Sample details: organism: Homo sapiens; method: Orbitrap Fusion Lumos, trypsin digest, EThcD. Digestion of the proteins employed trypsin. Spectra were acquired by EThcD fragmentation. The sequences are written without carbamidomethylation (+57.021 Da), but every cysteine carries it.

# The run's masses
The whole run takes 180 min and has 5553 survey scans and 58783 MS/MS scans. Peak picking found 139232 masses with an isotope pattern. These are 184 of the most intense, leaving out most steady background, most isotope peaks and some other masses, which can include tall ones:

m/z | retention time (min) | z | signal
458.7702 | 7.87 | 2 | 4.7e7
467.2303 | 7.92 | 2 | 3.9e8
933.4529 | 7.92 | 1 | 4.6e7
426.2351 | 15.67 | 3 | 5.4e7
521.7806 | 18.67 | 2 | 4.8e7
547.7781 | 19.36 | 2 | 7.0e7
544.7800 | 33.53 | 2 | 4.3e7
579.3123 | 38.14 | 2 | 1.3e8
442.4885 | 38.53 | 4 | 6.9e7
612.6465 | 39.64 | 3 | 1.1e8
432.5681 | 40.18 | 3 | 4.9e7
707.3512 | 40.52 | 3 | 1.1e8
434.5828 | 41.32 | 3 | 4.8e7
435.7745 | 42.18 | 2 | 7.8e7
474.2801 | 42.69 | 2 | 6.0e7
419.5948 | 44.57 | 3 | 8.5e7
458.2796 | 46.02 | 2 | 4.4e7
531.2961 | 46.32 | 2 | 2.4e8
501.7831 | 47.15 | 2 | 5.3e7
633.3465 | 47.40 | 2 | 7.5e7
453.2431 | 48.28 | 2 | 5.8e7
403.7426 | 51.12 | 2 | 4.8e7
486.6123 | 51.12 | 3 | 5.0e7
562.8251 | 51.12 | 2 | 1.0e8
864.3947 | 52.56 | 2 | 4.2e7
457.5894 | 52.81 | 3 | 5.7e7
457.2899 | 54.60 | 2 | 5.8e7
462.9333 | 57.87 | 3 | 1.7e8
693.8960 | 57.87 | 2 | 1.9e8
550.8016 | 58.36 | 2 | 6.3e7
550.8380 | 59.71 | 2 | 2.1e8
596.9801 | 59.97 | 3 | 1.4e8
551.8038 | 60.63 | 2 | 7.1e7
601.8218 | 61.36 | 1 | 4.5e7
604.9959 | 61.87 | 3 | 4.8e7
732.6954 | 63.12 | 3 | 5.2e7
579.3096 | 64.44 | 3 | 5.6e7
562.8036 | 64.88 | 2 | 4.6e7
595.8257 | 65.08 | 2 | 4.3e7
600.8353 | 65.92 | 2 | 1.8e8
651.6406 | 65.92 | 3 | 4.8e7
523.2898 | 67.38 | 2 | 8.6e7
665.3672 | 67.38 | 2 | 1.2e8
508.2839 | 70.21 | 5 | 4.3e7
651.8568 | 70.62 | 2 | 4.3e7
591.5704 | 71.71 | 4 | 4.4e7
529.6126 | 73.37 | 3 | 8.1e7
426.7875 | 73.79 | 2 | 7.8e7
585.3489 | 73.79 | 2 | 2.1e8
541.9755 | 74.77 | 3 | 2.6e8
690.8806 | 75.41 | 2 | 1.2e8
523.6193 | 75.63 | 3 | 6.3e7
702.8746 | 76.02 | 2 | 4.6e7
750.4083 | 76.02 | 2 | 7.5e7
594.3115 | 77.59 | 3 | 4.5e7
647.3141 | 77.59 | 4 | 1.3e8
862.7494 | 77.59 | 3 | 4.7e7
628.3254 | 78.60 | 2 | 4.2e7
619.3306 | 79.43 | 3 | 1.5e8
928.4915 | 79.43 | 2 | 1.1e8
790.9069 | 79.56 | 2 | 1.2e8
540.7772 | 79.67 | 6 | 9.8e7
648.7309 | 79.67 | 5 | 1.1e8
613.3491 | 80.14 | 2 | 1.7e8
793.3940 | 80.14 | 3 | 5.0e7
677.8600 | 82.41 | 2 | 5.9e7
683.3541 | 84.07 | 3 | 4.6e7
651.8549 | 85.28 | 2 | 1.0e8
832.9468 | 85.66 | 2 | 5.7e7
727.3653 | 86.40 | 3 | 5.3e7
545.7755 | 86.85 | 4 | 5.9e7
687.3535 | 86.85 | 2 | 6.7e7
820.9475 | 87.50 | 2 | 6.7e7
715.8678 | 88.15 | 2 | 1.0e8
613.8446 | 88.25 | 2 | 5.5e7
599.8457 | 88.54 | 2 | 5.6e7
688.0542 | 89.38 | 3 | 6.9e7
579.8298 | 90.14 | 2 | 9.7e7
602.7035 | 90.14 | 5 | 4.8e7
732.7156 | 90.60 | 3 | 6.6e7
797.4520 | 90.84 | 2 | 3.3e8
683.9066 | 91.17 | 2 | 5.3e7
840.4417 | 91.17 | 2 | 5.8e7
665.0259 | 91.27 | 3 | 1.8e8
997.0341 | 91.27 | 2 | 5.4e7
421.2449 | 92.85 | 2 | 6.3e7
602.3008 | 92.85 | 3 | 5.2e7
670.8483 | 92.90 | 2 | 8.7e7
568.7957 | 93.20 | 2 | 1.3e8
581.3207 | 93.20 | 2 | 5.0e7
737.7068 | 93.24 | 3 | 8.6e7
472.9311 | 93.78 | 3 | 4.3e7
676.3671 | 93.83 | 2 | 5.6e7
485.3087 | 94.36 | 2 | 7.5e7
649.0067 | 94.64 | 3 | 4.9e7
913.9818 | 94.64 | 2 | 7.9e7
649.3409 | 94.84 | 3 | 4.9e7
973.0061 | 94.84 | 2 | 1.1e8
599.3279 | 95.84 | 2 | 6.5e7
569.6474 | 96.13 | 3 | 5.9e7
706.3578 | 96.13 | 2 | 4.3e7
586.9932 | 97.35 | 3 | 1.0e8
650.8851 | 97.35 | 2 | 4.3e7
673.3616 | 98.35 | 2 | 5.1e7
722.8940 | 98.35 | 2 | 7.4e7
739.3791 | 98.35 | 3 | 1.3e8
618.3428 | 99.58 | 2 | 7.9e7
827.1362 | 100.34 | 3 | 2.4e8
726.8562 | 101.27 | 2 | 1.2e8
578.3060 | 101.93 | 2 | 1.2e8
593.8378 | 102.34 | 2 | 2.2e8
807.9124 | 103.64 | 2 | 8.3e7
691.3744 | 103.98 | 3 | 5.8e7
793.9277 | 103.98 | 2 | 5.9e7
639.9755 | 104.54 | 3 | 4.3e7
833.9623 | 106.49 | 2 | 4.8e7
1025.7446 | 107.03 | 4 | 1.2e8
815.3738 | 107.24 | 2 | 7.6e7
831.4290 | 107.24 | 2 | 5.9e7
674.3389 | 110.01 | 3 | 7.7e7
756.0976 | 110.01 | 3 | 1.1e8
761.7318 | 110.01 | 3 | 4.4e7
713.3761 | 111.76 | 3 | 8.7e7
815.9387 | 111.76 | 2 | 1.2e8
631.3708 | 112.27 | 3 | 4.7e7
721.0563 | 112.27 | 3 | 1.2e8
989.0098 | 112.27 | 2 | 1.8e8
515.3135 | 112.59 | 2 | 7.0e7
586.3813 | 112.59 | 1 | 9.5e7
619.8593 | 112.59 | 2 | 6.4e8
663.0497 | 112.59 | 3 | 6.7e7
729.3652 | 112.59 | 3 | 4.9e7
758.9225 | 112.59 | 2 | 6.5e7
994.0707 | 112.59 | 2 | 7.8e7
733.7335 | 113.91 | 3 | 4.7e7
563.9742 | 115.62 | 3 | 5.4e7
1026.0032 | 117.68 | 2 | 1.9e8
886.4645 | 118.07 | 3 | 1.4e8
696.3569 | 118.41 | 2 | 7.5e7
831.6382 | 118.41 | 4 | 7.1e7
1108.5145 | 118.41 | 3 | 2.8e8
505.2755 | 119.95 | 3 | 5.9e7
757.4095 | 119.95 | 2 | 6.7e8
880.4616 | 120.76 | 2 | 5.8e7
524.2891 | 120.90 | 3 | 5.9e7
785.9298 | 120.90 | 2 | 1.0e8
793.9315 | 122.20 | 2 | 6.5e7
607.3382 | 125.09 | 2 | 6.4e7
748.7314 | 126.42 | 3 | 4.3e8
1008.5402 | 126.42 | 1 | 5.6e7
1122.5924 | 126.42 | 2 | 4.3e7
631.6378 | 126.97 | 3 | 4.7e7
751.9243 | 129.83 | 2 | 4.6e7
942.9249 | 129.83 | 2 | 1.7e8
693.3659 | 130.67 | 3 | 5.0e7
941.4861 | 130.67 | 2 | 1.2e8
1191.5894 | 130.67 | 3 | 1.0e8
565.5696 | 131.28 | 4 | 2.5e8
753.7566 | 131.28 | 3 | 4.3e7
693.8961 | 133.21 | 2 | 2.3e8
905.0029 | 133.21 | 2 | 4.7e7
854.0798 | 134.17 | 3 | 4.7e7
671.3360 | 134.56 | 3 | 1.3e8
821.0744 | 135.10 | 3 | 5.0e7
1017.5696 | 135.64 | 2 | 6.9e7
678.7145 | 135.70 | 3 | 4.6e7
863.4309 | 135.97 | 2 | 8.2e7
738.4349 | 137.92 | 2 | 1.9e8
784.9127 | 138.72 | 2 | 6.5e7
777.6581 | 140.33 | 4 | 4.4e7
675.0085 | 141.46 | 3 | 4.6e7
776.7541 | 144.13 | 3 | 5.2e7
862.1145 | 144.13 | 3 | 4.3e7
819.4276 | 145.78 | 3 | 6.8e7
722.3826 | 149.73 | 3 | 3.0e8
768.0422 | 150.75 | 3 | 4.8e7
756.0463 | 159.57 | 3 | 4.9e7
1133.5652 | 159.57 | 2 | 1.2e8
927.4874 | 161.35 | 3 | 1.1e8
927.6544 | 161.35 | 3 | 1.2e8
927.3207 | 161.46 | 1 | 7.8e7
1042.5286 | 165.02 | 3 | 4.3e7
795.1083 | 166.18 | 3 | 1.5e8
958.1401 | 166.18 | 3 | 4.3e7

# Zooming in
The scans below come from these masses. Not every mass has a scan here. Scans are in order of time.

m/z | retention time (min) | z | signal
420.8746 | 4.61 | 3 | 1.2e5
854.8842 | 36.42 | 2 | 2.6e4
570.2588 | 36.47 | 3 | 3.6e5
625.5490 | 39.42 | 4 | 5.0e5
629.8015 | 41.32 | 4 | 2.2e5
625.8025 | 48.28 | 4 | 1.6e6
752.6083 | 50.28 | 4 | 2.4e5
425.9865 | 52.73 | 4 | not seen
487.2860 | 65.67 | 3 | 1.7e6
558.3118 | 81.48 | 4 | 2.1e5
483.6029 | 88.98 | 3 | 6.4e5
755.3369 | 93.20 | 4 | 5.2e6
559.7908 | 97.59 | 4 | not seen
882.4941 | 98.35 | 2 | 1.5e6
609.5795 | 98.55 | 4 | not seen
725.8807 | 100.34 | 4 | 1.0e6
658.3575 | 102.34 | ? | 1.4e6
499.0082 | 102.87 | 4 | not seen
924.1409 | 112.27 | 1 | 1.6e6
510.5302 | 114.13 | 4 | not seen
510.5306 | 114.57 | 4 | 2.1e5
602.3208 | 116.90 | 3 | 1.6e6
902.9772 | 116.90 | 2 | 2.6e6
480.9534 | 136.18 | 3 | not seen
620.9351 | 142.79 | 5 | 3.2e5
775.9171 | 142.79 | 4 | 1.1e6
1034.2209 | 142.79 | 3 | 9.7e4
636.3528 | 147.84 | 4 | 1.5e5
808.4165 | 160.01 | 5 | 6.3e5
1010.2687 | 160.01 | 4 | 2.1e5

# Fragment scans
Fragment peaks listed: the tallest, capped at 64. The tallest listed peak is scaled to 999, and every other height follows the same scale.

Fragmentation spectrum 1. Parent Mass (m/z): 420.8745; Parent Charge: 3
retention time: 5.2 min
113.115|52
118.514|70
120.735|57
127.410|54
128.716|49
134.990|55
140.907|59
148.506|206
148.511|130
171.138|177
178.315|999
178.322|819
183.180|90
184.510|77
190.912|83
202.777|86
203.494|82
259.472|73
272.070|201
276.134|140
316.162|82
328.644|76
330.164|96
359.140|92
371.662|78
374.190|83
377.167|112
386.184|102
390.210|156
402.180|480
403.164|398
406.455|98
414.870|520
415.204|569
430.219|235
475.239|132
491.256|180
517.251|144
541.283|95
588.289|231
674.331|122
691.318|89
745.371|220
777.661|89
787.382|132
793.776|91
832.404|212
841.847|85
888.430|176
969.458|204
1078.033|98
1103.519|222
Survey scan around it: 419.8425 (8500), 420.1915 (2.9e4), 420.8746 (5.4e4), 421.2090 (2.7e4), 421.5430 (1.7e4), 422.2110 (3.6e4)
Fragment matches: 390.210 -> y3 +SQR, 491.256 -> y4 +T, 374.190 -> z3 +SQR, 475.239 -> z4 +T, 674.331 -> z6 +AQ, 745.371 -> z7 +A, 832.404 -> z8 +S, 969.458 -> z9 +H, 276.134 -> b2 +FQ, 430.219 -> c3 +FQH, 517.251 -> c4 +S, 588.289 -> c5 +A, 330.164 -> c6^2 +A, 787.382 -> c7 +Q, 888.430 -> c8 +T, 1103.519 -> c10 +SQ, 377.167 -> b7-17^2, 414.870 -> precursor-18^3, 415.204 -> precursor-18^3 13C
Best match: FQHSAAQTSQR, probability 0.99

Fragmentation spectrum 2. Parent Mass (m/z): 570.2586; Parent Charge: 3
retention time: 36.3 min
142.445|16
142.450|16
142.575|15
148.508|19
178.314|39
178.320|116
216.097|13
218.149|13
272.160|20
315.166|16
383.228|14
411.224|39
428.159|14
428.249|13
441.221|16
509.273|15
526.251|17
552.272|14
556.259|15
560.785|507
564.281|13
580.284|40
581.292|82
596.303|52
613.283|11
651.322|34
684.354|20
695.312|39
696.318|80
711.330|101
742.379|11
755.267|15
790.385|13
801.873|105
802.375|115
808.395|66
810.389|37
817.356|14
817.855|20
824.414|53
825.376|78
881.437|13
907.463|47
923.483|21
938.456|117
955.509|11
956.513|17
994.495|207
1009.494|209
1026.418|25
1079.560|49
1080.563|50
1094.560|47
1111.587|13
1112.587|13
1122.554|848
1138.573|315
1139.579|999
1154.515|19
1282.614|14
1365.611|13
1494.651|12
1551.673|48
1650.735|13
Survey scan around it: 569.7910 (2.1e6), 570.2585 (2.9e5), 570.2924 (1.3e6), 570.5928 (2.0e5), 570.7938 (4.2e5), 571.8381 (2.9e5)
Fragment matches: 556.259 -> z5, 684.354 -> z6 +K, 955.509 -> z9 +TLG, 1282.614 -> z12 +DPD, 428.159 -> c3 +CSY, 755.267 -> c6 +DPD, 1026.418 -> c9 +TLG, 1154.515 -> c10 +K, 1365.611 -> c12 +NP, 1494.651 -> c13 +E, 1551.673 -> c14 +G, 742.379 -> z7+1, 956.513 -> z9+1
Best match: CSYDPDTLGKNPEGR, probability 0.90
Looks chimeric with: QSVLDSYQAK, charge 2, m/z 569.79; its peaks: 216.097 -> b2, 218.149 -> y2, 315.166 -> b3, 428.249 -> b4, 509.273 -> y4, 596.303 -> y5, 711.330 -> y6, 824.414 -> y7, 923.483 -> y8

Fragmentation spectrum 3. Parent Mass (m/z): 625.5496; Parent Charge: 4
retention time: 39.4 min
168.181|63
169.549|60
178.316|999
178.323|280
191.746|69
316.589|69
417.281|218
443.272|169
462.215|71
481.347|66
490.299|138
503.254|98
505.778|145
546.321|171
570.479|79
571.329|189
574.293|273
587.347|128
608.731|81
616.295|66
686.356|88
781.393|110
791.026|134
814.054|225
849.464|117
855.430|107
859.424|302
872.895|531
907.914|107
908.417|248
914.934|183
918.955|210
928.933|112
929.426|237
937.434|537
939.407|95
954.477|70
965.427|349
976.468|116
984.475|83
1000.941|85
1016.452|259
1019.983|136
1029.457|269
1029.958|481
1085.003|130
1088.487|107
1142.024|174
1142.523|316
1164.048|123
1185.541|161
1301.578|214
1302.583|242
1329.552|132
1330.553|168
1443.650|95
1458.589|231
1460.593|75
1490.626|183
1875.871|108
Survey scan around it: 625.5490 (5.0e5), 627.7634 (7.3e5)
Fragment matches: 587.347 -> y6, 984.475 -> y18^2, 443.272 -> z4, 571.329 -> z6 +AG, 686.356 -> z7 +D, 505.778 -> z10^2 +RPA, 781.393 -> z15^2, 918.955 -> z17^2 +QF, 976.468 -> z18^2 +D, 1019.983 -> z19^2 +S, 462.215 -> c4, 939.407 -> c8, 1490.626 -> c13, 907.914 -> c16^2 +RPA, 965.427 -> c17^2 +D, 1000.941 -> c18^2 +A, 1029.457 -> c19^2 +G, 1142.024 -> c21^2 +KP, 1185.541 -> c22^2 +S, 1029.958 -> c19^2 13C, 1142.523 -> c21^2 13C
Best match: ISDESDQFNPQDPRPADAGKPSK, probability 0.99

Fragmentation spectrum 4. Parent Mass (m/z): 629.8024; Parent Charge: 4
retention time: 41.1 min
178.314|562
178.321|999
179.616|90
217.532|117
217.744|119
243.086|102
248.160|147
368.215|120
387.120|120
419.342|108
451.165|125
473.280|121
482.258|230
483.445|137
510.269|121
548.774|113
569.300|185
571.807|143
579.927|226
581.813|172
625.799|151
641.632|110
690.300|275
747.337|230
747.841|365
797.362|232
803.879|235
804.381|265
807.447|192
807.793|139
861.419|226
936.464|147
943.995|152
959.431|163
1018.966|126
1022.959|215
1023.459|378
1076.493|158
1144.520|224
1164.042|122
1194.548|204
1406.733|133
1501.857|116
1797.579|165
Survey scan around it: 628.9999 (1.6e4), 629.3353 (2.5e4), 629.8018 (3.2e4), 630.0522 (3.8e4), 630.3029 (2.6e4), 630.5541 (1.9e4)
Fragment matches: 248.160 -> y2 +TK, 569.300 -> y9^2, 473.280 -> z4, 690.300 -> b13^2, 368.215 -> c3 +RGH, 482.258 -> c4 +N, 797.362 -> c7 +EAD, 1023.459 -> c9 +EP, 747.337 -> c14^2, 803.879 -> c15^2 +L, 1022.959 -> c18^2 +M(ox)YQ, 747.841 -> c14^2 13C, 804.381 -> c15^2 13C
Best match: RGHNEADEPSGTQPLM(ox)YQQITK, probability 0.45; alternatively RGHNEADEPSGTQPIM(ox)YQQITK, probability 0.45
The sequence fits with Ile and with Leu.

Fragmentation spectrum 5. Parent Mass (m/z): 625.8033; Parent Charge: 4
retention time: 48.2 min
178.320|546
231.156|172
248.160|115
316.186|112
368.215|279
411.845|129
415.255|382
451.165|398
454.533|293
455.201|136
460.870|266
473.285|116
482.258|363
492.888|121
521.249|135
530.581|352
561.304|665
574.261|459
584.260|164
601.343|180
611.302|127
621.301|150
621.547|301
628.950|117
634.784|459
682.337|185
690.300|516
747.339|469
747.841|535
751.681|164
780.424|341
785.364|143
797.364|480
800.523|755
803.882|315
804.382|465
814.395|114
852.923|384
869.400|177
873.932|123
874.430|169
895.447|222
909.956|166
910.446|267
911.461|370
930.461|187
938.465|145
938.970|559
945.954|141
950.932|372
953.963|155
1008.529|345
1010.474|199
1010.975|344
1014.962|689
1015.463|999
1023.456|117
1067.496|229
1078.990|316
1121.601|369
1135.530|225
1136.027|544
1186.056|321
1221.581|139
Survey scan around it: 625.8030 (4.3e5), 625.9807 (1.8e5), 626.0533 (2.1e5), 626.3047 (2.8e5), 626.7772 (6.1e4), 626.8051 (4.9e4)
Fragment matches: 248.160 -> y2 +TK, 780.424 -> y6, 911.461 -> y7 +M, 1121.601 -> y9 +PL, 561.304 -> y9^2, 953.963 -> y17^2, 473.285 -> z4, 601.343 -> z5 +Q, 895.447 -> z7 +MY, 1008.529 -> z8 +L, 852.923 -> z15^2, 945.954 -> z17^2 +AD, 1010.474 -> z18^2 +E, 1067.496 -> z19^2 +N, 1136.027 -> z20^2 +H, 690.300 -> b13^2, 492.888 -> b14^3 +P, 530.581 -> b15^3 +L, 574.261 -> b16^3 +M, 751.681 -> b20^3, 785.364 -> b21^3 +T, 231.156 -> c2 +RG, 368.215 -> c3 +H, 482.258 -> c4 +N, 611.302 -> c5 +E, 682.337 -> c6 +A, 797.364 -> c7 +D, 1023.456 -> c9 +EP, 584.260 -> c11^2 +SG, 634.784 -> c12^2 +T, 747.339 -> c14^2 +QP, 803.882 -> c15^2 +L, 869.400 -> c16^2 +M, 950.932 -> c17^2 +Y, 1014.962 -> c18^2 +Q, 1078.990 -> c19^2 +Q, 1135.530 -> c20^2 +I, 1186.056 -> c21^2 +T, 621.301 -> precursor-18^4, 621.547 -> precursor-17^4, 747.841 -> c14^2 13C, 804.382 -> c15^2 13C, 1010.975 -> z18^2 13C, 1015.463 -> c18^2 13C
Best match: RGHNEADEPSGTQPLMYQQITK, probability 0.50; alternatively RGHNEADEPSGTQPIMYQQITK, probability 0.50
The sequence fits with Ile and with Leu.

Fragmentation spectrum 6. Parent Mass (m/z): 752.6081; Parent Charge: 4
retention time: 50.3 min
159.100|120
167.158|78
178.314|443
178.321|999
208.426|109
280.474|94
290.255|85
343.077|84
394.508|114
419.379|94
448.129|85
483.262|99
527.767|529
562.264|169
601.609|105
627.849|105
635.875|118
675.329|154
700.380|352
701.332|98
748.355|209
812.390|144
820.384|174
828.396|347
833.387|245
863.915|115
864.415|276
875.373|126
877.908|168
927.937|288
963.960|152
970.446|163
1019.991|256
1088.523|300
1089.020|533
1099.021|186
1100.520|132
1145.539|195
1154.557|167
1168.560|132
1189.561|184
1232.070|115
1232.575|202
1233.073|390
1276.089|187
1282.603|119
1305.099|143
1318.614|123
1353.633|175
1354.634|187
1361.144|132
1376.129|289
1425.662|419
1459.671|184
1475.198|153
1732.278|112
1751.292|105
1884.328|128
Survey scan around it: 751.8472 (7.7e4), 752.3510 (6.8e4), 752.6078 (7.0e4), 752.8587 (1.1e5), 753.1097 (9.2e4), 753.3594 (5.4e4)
Fragment matches: 159.100 -> z1 +R, 833.387 -> z8, 970.446 -> z9 +H, 828.396 -> z16^2, 863.915 -> z17^2 +A, 1099.021 -> z21^2, 1232.070 -> z23^2 +EH, 675.329 -> c6, 812.390 -> c7 +H, 1282.603 -> c11, 1353.633 -> c12 +A, 820.384 -> c15^2 +AQS, 927.937 -> c17^2 +NT, 1019.991 -> c19^2 +LA, 1088.523 -> c20^2 +H, 1145.539 -> c21^2 +N, 1232.575 -> c23^2 +SS, 1276.089 -> c24^2 +S, 1361.144 -> c26^2 +GL, 1425.662 -> c27^2 +E, 748.355 -> precursor-17^4, 1089.020 -> c20^2 13C, 1233.073 -> c23^2 13C, 1354.634 -> c12 13C
Best match: LQDTAEHLNDQAAQSNTLAHNSSSGLER, probability 0.99

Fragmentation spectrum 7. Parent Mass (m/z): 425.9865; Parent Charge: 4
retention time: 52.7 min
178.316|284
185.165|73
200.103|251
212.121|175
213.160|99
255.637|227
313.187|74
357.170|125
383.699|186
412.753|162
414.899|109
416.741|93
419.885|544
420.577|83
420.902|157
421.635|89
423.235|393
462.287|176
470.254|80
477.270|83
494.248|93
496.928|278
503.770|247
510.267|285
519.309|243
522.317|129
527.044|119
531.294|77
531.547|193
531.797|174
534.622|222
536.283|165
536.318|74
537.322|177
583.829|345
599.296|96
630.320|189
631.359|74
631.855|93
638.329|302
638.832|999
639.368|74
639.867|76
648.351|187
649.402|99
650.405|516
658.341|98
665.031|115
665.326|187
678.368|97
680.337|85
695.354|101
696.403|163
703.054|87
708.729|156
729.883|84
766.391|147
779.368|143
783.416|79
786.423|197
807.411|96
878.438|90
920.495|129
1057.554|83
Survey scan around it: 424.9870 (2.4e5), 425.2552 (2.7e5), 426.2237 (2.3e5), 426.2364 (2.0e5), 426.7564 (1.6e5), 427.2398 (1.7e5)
Fragment matches: 496.928 -> y12^3, 534.622 -> y13^3 +L, 536.283 -> z4, 665.326 -> z5 +E, 779.368 -> z6 +N, 878.438 -> z7 +V, 503.770 -> z8^2 +K, 680.337 -> z11^2 +DTH, 213.160 -> b2 +VL, 696.403 -> c6, 412.753 -> c7^2 +K, 462.287 -> c8^2 +V, 519.309 -> c9^2 +N, 583.829 -> c10^2 +E, 648.351 -> c11^2 +E, 729.883 -> c12^2 +Y, 786.423 -> c13^2 +L, 185.165 -> a2
Best match: VLLDTHKVNEEYLK, probability 0.99

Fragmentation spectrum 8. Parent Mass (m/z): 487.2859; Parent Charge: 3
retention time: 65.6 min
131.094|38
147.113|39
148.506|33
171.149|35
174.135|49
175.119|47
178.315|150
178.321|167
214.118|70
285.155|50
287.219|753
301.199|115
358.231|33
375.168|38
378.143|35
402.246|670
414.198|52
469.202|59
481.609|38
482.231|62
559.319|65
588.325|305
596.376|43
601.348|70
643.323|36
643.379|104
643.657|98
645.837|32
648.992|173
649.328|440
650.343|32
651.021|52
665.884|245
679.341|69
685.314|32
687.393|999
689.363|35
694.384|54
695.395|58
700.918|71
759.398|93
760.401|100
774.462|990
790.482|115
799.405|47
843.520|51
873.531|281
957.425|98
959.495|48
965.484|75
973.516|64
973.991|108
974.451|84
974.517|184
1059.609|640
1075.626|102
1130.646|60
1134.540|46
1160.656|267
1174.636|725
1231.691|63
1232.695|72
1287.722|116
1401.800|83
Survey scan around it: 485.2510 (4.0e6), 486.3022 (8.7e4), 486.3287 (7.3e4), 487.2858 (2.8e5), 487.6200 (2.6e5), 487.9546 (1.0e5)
Fragment matches: 147.113 -> y1 +K, 790.482 -> y7, 1075.626 -> y9 +WV, 131.094 -> z1 +K, 301.199 -> z3 +AV, 774.462 -> z7, 873.531 -> z8 +V, 1174.636 -> z10 +DW, 1287.722 -> z11 +L, 174.135 -> c1 +R, 287.219 -> c2 +L, 402.246 -> c3 +D, 588.325 -> c4 +W, 687.393 -> c5 +V, 1059.609 -> c8 +KPF, 1160.656 -> c9 +T, 1231.691 -> c10 +A, 665.884 -> c11^2 +V, 481.609 -> precursor-17^3, 1232.695 -> c10 13C
Best match: RLDWVKPFTAVK, probability 0.99

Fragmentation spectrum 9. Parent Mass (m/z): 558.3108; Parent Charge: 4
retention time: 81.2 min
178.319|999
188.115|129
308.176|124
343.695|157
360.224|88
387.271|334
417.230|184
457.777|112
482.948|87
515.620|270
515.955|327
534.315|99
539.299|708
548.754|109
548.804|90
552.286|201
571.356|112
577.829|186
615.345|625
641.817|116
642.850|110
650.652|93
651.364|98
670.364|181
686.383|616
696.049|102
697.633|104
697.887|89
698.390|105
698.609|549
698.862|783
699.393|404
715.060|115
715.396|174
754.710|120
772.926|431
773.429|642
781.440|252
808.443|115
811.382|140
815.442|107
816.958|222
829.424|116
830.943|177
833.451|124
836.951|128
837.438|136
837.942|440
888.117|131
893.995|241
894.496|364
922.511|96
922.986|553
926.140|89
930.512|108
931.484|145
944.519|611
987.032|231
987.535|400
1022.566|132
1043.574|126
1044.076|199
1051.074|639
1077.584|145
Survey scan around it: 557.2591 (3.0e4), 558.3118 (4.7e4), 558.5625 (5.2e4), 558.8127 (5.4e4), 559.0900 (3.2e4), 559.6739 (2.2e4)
Fragment matches: 360.224 -> y4, 615.345 -> y7 +GPT, 308.176 -> y7^2, 686.383 -> y8 +A, 343.695 -> y8^2, 833.451 -> y9 +F, 417.230 -> y9^2, 781.440 -> y16^2, 188.115 -> z2 +GK, 670.364 -> z8, 930.512 -> z10 +LF, 1077.584 -> z11 +F, 539.299 -> z11^2, 773.429 -> z16^2, 515.955 -> z16^3, 830.943 -> z17^2 +D, 922.986 -> z19^2 +SP, 987.032 -> z20^2 +K, 1043.574 -> z21^2 +L, 696.049 -> z21^3, 715.060 -> z22^3 +G, 894.496 -> b9, 642.850 -> b13^2, 699.393 -> b14^2 +L, 772.926 -> b15^2 +F, 515.620 -> b15^3, 808.443 -> b16^2 +A, 836.951 -> b17^2 +G, 387.271 -> c4, 571.356 -> c6 +SP, 534.315 -> c11^2, 577.829 -> c12^2 +S, 651.364 -> c13^2 +F, 816.958 -> c16^2 +LFA, 893.995 -> c18^2 +GP, 944.519 -> c19^2 +T, 1022.566 -> c21^2 +GV, 1051.074 -> c22^2 +G, 815.442 -> y9-18, 715.396 -> z22^3 13C, 987.535 -> z20^2 13C, 1044.076 -> z21^2 13C
Best match: AGLKSPDKPVGSFLFAGPTGVGK, probability 0.99

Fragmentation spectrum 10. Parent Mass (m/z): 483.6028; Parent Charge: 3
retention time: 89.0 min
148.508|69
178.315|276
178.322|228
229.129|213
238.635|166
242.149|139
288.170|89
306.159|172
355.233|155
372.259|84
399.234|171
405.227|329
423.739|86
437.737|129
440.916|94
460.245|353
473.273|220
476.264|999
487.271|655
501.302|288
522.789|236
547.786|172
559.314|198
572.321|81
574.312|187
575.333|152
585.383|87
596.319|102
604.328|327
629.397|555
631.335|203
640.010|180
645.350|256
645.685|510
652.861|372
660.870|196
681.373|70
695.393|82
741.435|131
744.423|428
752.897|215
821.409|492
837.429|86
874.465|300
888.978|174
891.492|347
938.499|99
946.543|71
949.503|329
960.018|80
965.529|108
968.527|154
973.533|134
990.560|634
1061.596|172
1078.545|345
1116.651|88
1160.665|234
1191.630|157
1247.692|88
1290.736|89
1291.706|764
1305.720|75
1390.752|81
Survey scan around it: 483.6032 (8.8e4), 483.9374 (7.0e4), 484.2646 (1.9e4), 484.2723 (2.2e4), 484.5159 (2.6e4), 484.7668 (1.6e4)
Fragment matches: 306.159 -> y2 +MR, 405.227 -> y3 +V, 476.264 -> y4 +A, 238.635 -> y4^2, 575.333 -> y5 +V, 288.170 -> y5^2, 837.429 -> y7 +DF, 965.529 -> y8 +K, 547.786 -> y9^2 +E, 604.328 -> y10^2 +L, 660.870 -> y11^2 +L, 440.916 -> y11^3, 460.245 -> z4, 559.314 -> z5 +V, 821.409 -> z7 +DF, 949.503 -> z8 +K, 1078.545 -> z9 +E, 1191.630 -> z10 +L, 596.319 -> z10^2, 652.861 -> z11^2 +L, 681.373 -> z12^2 +G, 242.149 -> b3 +AGL, 355.233 -> b4 +L, 874.465 -> b8, 437.737 -> b8^2, 973.533 -> b9 +V, 487.271 -> b9^2, 522.789 -> b10^2 +A, 572.321 -> b11^2 +V, 372.259 -> c4, 501.302 -> c5 +E, 629.397 -> c6 +K, 744.423 -> c7 +D, 891.492 -> c8 +F, 990.560 -> c9 +V, 1061.596 -> c10 +A, 1160.665 -> c11 +V, 1291.706 -> c12 +M, 1305.720 -> z11+1
Best match: AGLLEKDFVAVMR, probability 0.99

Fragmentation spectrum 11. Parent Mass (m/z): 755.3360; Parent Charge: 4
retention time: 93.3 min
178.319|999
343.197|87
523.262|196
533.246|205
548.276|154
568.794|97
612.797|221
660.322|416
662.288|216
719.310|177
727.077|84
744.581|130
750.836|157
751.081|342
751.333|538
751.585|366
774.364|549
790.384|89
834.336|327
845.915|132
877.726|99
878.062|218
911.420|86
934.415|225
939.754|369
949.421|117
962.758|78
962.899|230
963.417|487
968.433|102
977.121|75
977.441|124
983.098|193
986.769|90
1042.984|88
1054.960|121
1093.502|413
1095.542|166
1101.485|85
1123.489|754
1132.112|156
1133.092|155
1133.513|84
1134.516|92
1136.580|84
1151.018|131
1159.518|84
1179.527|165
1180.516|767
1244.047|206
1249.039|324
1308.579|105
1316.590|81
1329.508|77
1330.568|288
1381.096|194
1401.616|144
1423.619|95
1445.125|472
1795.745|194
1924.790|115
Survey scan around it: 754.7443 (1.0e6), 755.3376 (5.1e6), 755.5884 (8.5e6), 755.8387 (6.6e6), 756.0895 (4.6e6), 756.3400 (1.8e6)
Fragment matches: no assignments
Best match: none found

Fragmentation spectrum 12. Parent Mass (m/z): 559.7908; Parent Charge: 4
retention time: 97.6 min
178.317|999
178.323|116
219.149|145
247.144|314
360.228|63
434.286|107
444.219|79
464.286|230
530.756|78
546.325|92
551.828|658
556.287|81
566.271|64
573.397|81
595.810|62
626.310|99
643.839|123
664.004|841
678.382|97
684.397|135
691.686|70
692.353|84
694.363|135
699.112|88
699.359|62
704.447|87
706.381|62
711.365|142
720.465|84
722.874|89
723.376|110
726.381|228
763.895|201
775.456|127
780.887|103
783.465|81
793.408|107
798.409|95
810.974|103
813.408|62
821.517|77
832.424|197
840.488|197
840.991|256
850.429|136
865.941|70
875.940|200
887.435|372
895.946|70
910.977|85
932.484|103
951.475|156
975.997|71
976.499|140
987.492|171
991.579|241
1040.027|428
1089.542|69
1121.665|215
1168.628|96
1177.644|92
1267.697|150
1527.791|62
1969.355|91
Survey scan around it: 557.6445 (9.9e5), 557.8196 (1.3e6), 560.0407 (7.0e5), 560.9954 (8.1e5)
Fragment matches: 626.310 -> y17^3, 664.004 -> y18^3 +L, 711.365 -> z6, 530.756 -> z9^2 +HPD, 643.839 -> z11^2 +LL, 694.363 -> z12^2 +T, 722.874 -> z13^2 +G, 887.435 -> z16^2 +DVD, 987.492 -> z18^2 +LS, 691.686 -> z19^3 +V, 247.144 -> b2 +FV, 360.228 -> b3 +L, 464.286 -> c4, 678.382 -> c6 +DV, 793.408 -> c7 +D, 850.429 -> c8 +G, 951.475 -> c9 +T, 1177.644 -> c11 +LL, 706.381 -> c13^2 +HP, 763.895 -> c14^2 +D, 832.424 -> c15^2 +H, 875.940 -> c16^2 +S, 932.484 -> c17^2 +L, 975.997 -> c18^2 +S, 1040.027 -> c19^2 +Q, 219.149 -> a2, 723.376 -> z13^2 13C, 976.499 -> c18^2 13C
Best match: FVLSDVDGTLLHPDHSLSQR, probability 0.99

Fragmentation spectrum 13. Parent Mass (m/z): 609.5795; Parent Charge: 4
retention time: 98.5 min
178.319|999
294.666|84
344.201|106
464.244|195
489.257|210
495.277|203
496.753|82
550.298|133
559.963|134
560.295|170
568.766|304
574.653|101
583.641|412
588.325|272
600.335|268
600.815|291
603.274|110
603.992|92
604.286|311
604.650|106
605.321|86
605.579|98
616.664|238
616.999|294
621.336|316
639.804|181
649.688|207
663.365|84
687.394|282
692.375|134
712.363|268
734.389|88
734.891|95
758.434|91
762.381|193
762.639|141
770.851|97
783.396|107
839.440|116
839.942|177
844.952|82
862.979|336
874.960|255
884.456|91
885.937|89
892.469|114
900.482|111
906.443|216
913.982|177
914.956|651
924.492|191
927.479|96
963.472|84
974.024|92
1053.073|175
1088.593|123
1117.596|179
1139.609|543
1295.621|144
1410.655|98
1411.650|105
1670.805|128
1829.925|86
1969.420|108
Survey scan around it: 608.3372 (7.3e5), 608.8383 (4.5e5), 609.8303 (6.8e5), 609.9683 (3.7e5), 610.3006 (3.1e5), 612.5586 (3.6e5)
Fragment matches: 489.257 -> y3 +WQR, 588.325 -> y4 +V, 294.666 -> y4^2, 687.394 -> y5 +V, 344.201 -> y5^2, 758.434 -> y6 +A, 862.979 -> z15^2, 621.336 -> z16^3 +H, 839.440 -> b15^2, 559.963 -> b15^3, 874.960 -> b16^2 +A, 583.641 -> b16^3, 924.492 -> b17^2 +V, 616.664 -> b17^3, 974.024 -> b18^2 +V, 649.688 -> b18^3, 712.363 -> c6, 734.389 -> c13^2, 1139.609 -> c20^2, 605.321 -> precursor-17^4, 560.295 -> b15^3 13C, 616.999 -> b17^3 13C, 734.891 -> c13^2 13C, 839.942 -> b15^2 13C
Best match: VSEELHRPFAINGNLAVVWQR, probability 0.90

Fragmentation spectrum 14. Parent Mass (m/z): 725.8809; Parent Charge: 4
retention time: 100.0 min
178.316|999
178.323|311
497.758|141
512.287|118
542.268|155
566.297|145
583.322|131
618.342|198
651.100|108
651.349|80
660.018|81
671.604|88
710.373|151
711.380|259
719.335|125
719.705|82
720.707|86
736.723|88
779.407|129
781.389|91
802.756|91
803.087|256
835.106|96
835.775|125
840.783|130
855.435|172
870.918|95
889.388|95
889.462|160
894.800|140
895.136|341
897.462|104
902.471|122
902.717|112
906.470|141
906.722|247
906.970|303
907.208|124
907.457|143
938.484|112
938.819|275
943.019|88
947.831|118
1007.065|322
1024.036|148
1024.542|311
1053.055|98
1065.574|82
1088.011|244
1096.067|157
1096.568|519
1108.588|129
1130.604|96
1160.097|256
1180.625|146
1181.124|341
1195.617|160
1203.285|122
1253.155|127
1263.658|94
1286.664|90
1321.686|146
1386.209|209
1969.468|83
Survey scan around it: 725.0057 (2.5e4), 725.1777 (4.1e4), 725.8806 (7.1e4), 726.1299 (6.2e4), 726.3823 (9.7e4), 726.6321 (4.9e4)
Fragment matches: 802.756 -> y23^3, 894.800 -> y25^3 +YL, 542.268 -> z5, 889.388 -> z8 +DMT, 897.462 -> z17^2, 1024.036 -> z19^2 +RP, 1096.067 -> z21^2 +SG, 1160.097 -> z22^2 +Q, 1195.617 -> z23^2 +A, 835.106 -> z24^3 +L, 889.462 -> z25^3 +Y, 938.484 -> z26^3 +F, 566.297 -> b5, 781.389 -> b7 +QS, 497.758 -> b9^2 +GR, 512.287 -> c4, 583.322 -> c5 +A, 711.380 -> c6 +Q, 855.435 -> c8 +SG, 1108.588 -> c10 +RP, 943.019 -> c18^2, 1007.065 -> c19^2 +K, 1180.625 -> c22^2 +DMT, 1321.686 -> c25^2 +NPA, 1386.209 -> c26^2 +E, 710.373 -> c6-1, 803.087 -> y23^3 13C, 895.136 -> y25^3 13C, 938.819 -> z26^3 13C, 1024.542 -> z19^2 13C, 1181.124 -> c22^2 13C
Best match: AFYLAQSGRPGPVVVDIPKDMTNPAEK, probability 0.99

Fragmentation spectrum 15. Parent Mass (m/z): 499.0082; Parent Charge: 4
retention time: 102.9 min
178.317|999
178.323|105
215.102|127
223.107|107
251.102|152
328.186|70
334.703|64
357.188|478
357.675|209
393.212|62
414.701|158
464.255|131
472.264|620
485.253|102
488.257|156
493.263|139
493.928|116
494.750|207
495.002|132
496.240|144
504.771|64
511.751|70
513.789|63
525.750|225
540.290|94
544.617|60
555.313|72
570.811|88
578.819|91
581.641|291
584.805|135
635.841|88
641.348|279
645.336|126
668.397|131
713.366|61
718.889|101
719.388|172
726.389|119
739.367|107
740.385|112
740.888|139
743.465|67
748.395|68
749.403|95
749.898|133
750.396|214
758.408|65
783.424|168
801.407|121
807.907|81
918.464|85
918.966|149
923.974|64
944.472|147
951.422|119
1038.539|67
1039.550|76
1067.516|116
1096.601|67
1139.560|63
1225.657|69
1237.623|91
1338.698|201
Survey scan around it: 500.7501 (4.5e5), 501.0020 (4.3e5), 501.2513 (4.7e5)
Fragment matches: 472.264 -> y9^2, 578.819 -> y11^2 +NV, 635.841 -> y12^2 +N, 581.641 -> y16^3, 393.212 -> z3 +HPR, 464.255 -> z9^2, 513.789 -> z10^2 +V, 570.811 -> z11^2 +N, 749.898 -> z14^2 +MLN, 251.102 -> b2 +SY, 951.422 -> b8, 496.240 -> c4, 1067.516 -> c9, 1237.623 -> c11 +AV, 801.407 -> c15^2, 918.464 -> c17^2 +HP, 758.408 -> z7+1, 223.107 -> a2, 494.750 -> precursor-17^4, 495.002 -> precursor-17^4 13C, 750.396 -> z14^2 13C, 918.966 -> c17^2 13C
Best match: SYLDMLNNVAVLGHGHPR, probability 0.99

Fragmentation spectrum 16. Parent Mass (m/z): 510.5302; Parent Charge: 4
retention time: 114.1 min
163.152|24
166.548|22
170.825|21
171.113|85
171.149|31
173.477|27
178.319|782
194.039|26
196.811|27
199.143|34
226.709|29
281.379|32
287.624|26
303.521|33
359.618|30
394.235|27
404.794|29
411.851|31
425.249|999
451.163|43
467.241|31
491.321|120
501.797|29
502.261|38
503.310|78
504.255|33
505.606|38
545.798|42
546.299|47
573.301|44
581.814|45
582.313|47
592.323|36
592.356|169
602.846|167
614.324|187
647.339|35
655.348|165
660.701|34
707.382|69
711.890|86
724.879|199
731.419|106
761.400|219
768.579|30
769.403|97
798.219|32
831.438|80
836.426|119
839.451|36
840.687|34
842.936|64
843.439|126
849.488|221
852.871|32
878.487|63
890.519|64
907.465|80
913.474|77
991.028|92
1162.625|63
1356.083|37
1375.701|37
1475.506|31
Fragment matches: 761.400 -> y14^2, 839.451 -> y15^2 +R, 614.324 -> y16^3 +Y, 503.310 -> z4, 731.419 -> z6 +LD, 878.487 -> z7 +F, 602.846 -> z11^2, 724.879 -> z13^2 +DE, 831.438 -> z15^2 +RG, 199.143 -> b2 +VV, 502.261 -> b9^2, 573.301 -> b11^2 +AA, 592.356 -> c5, 707.382 -> c6 +D, 836.426 -> c7 +E, 907.465 -> c8 +A, 546.299 -> c10^2 +LA, 1162.625 -> c11 +A, 581.814 -> c11^2, 655.348 -> c12^2 +F, 711.890 -> c13^2 +L, 769.403 -> c14^2 +D, 842.936 -> c15^2 +F, 171.149 -> a2, 582.313 -> c11^2 13C, 843.439 -> c15^2 13C
Best match: VVYRGDEALAAFLDFKPK, probability 0.99

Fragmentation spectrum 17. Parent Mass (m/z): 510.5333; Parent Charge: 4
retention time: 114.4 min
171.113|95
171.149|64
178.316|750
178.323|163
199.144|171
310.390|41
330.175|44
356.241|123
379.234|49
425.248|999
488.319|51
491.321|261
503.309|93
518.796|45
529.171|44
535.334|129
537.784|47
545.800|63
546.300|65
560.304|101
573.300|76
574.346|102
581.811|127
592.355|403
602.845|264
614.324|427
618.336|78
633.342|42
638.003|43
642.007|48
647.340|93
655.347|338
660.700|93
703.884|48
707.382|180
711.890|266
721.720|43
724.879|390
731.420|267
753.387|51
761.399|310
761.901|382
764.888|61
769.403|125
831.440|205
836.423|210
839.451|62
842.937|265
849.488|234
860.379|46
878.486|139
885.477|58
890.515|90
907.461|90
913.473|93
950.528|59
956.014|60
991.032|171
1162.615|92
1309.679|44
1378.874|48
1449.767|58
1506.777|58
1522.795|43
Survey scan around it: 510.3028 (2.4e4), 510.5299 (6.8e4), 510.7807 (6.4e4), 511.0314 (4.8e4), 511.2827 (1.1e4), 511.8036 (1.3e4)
Same precursor as scan 16 and at about the same time. Shared peaks include scan 16's y15^2, y16^3, z4, z6, z7, z11^2, z13^2 and z15^2.
Fragment matches: 518.796 -> y9^2, 761.399 -> y14^2, 839.451 -> y15^2 +R, 614.324 -> y16^3 +Y, 647.340 -> y17^3 +V, 356.241 -> z3 +KPK, 503.309 -> z4 +F, 618.336 -> z5 +D, 731.420 -> z6 +L, 878.486 -> z7 +F, 602.845 -> z11^2, 724.879 -> z13^2 +DE, 753.387 -> z14^2 +G, 831.440 -> z15^2 +R, 642.007 -> z17^3 +VY, 199.144 -> b2 +VV, 537.784 -> b10^2, 573.300 -> b11^2 +A, 379.234 -> c3 +VVY, 535.334 -> c4 +R, 592.355 -> c5 +G, 707.382 -> c6 +D, 836.423 -> c7 +E, 907.461 -> c8 +A, 546.300 -> c10^2 +LA, 1162.615 -> c11 +A, 581.811 -> c11^2, 1309.679 -> c12 +F, 655.347 -> c12^2, 711.890 -> c13^2 +L, 769.403 -> c14^2 +D, 842.937 -> c15^2 +F, 950.528 -> z8+1, 1449.767 -> z13+1, 1506.777 -> z14+1, 171.149 -> a2, 761.901 -> y14^2 13C
Best match: VVYRGDEALAAFLDFKPK, probability 0.90

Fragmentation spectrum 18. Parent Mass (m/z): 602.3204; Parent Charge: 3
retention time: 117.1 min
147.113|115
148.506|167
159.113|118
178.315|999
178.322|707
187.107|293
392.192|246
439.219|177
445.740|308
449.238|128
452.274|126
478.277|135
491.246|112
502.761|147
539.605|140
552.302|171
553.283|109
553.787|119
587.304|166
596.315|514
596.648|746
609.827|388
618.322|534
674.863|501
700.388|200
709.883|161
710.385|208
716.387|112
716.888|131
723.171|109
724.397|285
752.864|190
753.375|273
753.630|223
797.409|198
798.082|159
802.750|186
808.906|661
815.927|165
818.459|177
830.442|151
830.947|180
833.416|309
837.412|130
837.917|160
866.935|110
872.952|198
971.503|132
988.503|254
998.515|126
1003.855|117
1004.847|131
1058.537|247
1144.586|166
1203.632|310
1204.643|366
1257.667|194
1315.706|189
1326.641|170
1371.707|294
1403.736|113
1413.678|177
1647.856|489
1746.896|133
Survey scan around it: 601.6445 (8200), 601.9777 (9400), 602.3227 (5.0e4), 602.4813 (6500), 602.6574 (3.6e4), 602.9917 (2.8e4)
Fragment matches: 445.740 -> y7^2, 502.761 -> y8^2 +N, 553.283 -> y9^2 +T, 609.827 -> y10^2 +L, 709.883 -> y12^2 +SL, 988.503 -> z8, 1315.706 -> z11 +LLT, 815.927 -> z14^2 +EVS, 587.304 -> b6, 700.388 -> b7 +L, 491.246 -> c5, 818.459 -> c8 +LLT, 1144.586 -> c11 +NPD, 1257.667 -> c12 +L, 1371.707 -> c13 +N, 1647.856 -> c15 +LY, 1203.632 -> z10+1, 596.315 -> precursor-18^3, 596.648 -> precursor-17^3, 553.787 -> y9^2 13C, 710.385 -> y12^2 13C, 1204.643 -> z10+1 13C
Best match: ASEVSLLTNPDLNLYR, probability 0.99

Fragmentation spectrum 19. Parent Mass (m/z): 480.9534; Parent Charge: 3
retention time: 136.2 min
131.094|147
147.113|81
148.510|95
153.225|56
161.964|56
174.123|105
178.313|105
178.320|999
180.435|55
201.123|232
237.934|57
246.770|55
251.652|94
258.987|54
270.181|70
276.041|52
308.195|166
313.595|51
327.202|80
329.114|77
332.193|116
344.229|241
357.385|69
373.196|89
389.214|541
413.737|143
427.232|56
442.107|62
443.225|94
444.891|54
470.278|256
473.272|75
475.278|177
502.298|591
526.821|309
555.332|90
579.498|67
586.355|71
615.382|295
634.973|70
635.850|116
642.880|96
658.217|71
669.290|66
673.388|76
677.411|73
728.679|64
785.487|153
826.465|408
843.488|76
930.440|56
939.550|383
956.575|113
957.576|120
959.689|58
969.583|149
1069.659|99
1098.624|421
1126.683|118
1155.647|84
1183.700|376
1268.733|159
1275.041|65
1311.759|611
Fragment matches: 147.113 -> y1 +K, 332.193 -> y3 +GQ, 389.214 -> y4 +G, 502.298 -> y5 +L, 251.652 -> y5^2, 615.382 -> y6 +L, 308.195 -> y6^2, 785.487 -> y8 +GL, 642.880 -> y13^2, 131.094 -> z1 +K, 373.196 -> z4 +GGQ, 969.583 -> z10, 1098.624 -> z11 +E, 1155.647 -> z12 +G, 1268.733 -> z13 +L, 270.181 -> b3 +VGL, 327.202 -> b4 +G, 826.465 -> b9, 939.550 -> b10 +L, 174.123 -> c2 +VG, 344.229 -> c4 +LG, 473.272 -> c5 +E, 586.355 -> c6 +L, 673.388 -> c7 +S, 843.488 -> c9 +GL, 956.575 -> c10 +L, 1069.659 -> c11 +L, 1126.683 -> c12 +G, 1183.700 -> c13 +G, 1311.759 -> c14 +Q, 475.278 -> precursor-17^3, 201.123 -> int(LS), 957.576 -> c10 13C
Best match: VGLGELSGLLLGGQK, probability 0.99

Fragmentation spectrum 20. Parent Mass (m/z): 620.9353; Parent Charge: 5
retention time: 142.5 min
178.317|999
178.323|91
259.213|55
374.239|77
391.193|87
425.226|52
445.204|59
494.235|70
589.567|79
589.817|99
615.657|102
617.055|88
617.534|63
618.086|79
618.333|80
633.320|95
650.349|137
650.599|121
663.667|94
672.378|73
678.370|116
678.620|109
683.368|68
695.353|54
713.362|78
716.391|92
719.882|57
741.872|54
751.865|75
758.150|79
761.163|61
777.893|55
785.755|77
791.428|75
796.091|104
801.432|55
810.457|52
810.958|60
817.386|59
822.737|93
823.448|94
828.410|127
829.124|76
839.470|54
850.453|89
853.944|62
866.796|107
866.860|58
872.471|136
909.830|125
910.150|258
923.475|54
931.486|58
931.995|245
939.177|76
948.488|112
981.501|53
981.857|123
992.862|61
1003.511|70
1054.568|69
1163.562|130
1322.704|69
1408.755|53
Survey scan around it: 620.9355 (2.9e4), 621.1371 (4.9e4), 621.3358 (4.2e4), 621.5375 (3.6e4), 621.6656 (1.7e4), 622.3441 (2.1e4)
Fragment matches: 391.193 -> y3 +SER, 633.320 -> y5 +EL, 801.432 -> y21^3, 1054.568 -> z9, 713.362 -> z12^2 +FSH, 741.872 -> z13^2 +G, 796.091 -> z21^3, 910.150 -> z24^3 +QVD, 948.488 -> z25^3 +D, 785.755 -> b21^3, 823.448 -> b22^3 +I, 259.213 -> c2 +IK, 374.239 -> c3 +D, 716.391 -> c6 +QVD, 1322.704 -> c11, 810.457 -> c14^2 +ILA, 683.368 -> c18^3, 791.428 -> c21^3 +QPV, 829.124 -> c22^3 +I, 909.830 -> c24^3 +EL, 981.857 -> c26^3 +SE, 923.475 -> b8-17, 617.534 -> precursor-17^5, 810.958 -> c14^2 13C
Best match: IKDQVDQLEHVILAGFSHQPVIELSER, probability 0.90

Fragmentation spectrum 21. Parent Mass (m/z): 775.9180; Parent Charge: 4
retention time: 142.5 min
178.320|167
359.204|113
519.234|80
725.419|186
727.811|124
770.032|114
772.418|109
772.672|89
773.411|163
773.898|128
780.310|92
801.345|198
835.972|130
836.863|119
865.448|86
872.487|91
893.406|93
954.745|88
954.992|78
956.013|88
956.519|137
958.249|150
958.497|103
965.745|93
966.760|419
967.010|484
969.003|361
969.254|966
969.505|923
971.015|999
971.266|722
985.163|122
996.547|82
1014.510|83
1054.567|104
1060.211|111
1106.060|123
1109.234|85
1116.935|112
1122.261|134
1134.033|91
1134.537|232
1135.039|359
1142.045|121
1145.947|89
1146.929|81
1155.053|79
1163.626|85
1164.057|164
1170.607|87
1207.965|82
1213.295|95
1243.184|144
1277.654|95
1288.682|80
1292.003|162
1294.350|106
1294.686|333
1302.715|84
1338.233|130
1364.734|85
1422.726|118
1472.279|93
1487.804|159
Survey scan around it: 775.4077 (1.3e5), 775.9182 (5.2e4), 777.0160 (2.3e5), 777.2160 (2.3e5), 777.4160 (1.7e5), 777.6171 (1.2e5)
Fragment matches: 1294.686 -> y11, 1054.567 -> z9, 1364.734 -> z24^2, 956.013 -> c17^2, 1243.184 -> c22^2, 1472.279 -> c26^2, 1277.654 -> y11-17, 956.519 -> c17^2 13C
Best match: IKDQVDQLEHVILAGFSHQPVIELSER, probability 0.60

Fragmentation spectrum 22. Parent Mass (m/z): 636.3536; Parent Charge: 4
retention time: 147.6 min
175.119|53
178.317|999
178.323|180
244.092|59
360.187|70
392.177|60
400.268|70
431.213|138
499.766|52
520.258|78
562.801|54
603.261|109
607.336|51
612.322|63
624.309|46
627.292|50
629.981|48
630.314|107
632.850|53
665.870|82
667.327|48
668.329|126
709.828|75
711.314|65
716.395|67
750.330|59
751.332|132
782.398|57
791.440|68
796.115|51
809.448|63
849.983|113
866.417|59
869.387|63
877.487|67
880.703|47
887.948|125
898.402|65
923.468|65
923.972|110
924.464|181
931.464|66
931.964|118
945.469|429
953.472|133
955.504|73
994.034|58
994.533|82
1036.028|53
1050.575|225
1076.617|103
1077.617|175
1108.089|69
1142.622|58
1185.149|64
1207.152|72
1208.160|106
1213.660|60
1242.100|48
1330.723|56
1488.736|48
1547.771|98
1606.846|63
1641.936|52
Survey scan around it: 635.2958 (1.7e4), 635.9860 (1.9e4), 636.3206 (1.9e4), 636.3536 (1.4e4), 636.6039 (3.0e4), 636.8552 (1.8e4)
Fragment matches: 1330.723 -> y12, 665.870 -> y12^2, 716.395 -> y13^2 +T, 791.440 -> z7, 1213.660 -> z11, 607.336 -> z11^2, 849.983 -> z16^2, 1076.617 -> z20^2, 499.766 -> b10^2, 392.177 -> c4, 994.034 -> c19^2, 1050.575 -> c20^2 +L, 1108.089 -> c21^2 +D, 1207.152 -> c23^2 +VV, 994.533 -> c19^2 13C
Best match: SADTRPISAVITTLATHAYLDVVK, probability 0.90

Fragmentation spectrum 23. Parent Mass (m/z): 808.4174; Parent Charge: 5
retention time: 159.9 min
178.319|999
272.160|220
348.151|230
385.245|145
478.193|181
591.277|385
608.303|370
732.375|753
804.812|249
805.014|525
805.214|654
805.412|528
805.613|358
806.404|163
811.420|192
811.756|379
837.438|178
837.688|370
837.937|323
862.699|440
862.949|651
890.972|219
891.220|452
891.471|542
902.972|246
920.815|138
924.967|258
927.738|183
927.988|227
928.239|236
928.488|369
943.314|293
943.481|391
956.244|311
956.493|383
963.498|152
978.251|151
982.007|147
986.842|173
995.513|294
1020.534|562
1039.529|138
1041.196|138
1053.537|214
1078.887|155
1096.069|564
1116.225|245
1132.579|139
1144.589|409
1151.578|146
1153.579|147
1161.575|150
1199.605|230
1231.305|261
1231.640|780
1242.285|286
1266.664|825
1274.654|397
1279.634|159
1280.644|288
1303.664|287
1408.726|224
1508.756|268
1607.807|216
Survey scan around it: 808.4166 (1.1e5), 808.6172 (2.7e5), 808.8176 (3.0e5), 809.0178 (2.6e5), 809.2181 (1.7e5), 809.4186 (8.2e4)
Fragment matches: 1408.726 -> y14, 1153.579 -> z11, 924.967 -> z18^2, 811.420 -> z23^3, 920.815 -> z27^3, 963.498 -> z28^3 +Q, 1144.589 -> z33^3, 1231.305 -> z35^3 +FI, 478.193 -> b5, 591.277 -> b6 +I, 348.151 -> c4, 608.303 -> c6 +FI, 806.404 -> c8 +TP, 1020.534 -> c10 +LT, 1151.578 -> c11 +M, 1279.634 -> c12 +Q, 1607.807 -> c16, 1039.529 -> c20^2, 1096.069 -> c21^2 +L, 1266.664 -> c24^2 +DLL, 1161.575 -> c34^3, 1242.285 -> c36^3 +IE, 1303.664 -> c38^3 +LA, 804.812 -> precursor-18^5, 805.014 -> precursor-17^5, 272.160 -> int(ALS), 805.214 -> precursor-17^5 13C, 805.412 -> precursor-17^5 13C2, 805.613 -> precursor-17^5 13C3, 811.756 -> z23^3 13C, 1231.640 -> z35^3 13C
Best match: GGSEFITPLTMQALSGHPVHLDLLDPAAEAAMGHIELAK, probability 0.90

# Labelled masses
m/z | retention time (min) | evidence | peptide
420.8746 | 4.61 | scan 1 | FQHSAAQTSQR
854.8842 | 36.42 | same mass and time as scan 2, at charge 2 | CSYDPDTLGKNPEGR
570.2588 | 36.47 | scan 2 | CSYDPDTLGKNPEGR
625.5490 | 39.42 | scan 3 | ISDESDQFNPQDPRPADAGKPSK
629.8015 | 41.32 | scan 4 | RGHNEADEPSGTQPLM(ox)YQQITK (I or L uncertain)
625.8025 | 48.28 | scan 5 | RGHNEADEPSGTQPLMYQQITK (I or L uncertain)
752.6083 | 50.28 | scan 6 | LQDTAEHLNDQAAQSNTLAHNSSSGLER
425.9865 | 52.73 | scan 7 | VLLDTHKVNEEYLK
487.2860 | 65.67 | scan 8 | RLDWVKPFTAVK
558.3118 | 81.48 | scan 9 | AGLKSPDKPVGSFLFAGPTGVGK
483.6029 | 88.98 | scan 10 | AGLLEKDFVAVMR
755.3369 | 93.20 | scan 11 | unknown
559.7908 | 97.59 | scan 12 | FVLSDVDGTLLHPDHSLSQR
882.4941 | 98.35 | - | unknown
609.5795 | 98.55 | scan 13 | VSEELHRPFAINGNLAVVWQR
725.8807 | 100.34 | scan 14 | AFYLAQSGRPGPVVVDIPKDMTNPAEK
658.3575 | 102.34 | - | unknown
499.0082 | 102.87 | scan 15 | SYLDMLNNVAVLGHGHPR
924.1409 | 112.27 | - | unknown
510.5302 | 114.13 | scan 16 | VVYRGDEALAAFLDFKPK
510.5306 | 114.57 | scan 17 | VVYRGDEALAAFLDFKPK
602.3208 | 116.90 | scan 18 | ASEVSLLTNPDLNLYR
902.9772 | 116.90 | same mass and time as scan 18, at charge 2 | ASEVSLLTNPDLNLYR
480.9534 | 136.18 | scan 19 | VGLGELSGLLLGGQK
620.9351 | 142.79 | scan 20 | IKDQVDQLEHVILAGFSHQPVIELSER
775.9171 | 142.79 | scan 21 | IKDQVDQLEHVILAGFSHQPVIELSER (uncertain)
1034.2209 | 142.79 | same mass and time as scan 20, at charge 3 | IKDQVDQLEHVILAGFSHQPVIELSER
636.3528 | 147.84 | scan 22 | SADTRPISAVITTLATHAYLDVVK
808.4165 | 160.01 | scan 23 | GGSEFITPLTMQALSGHPVHLDLLDPAAEAAMGHIELAK
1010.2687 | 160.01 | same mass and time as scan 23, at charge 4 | GGSEFITPLTMQALSGHPVHLDLLDPAAEAAMGHIELAK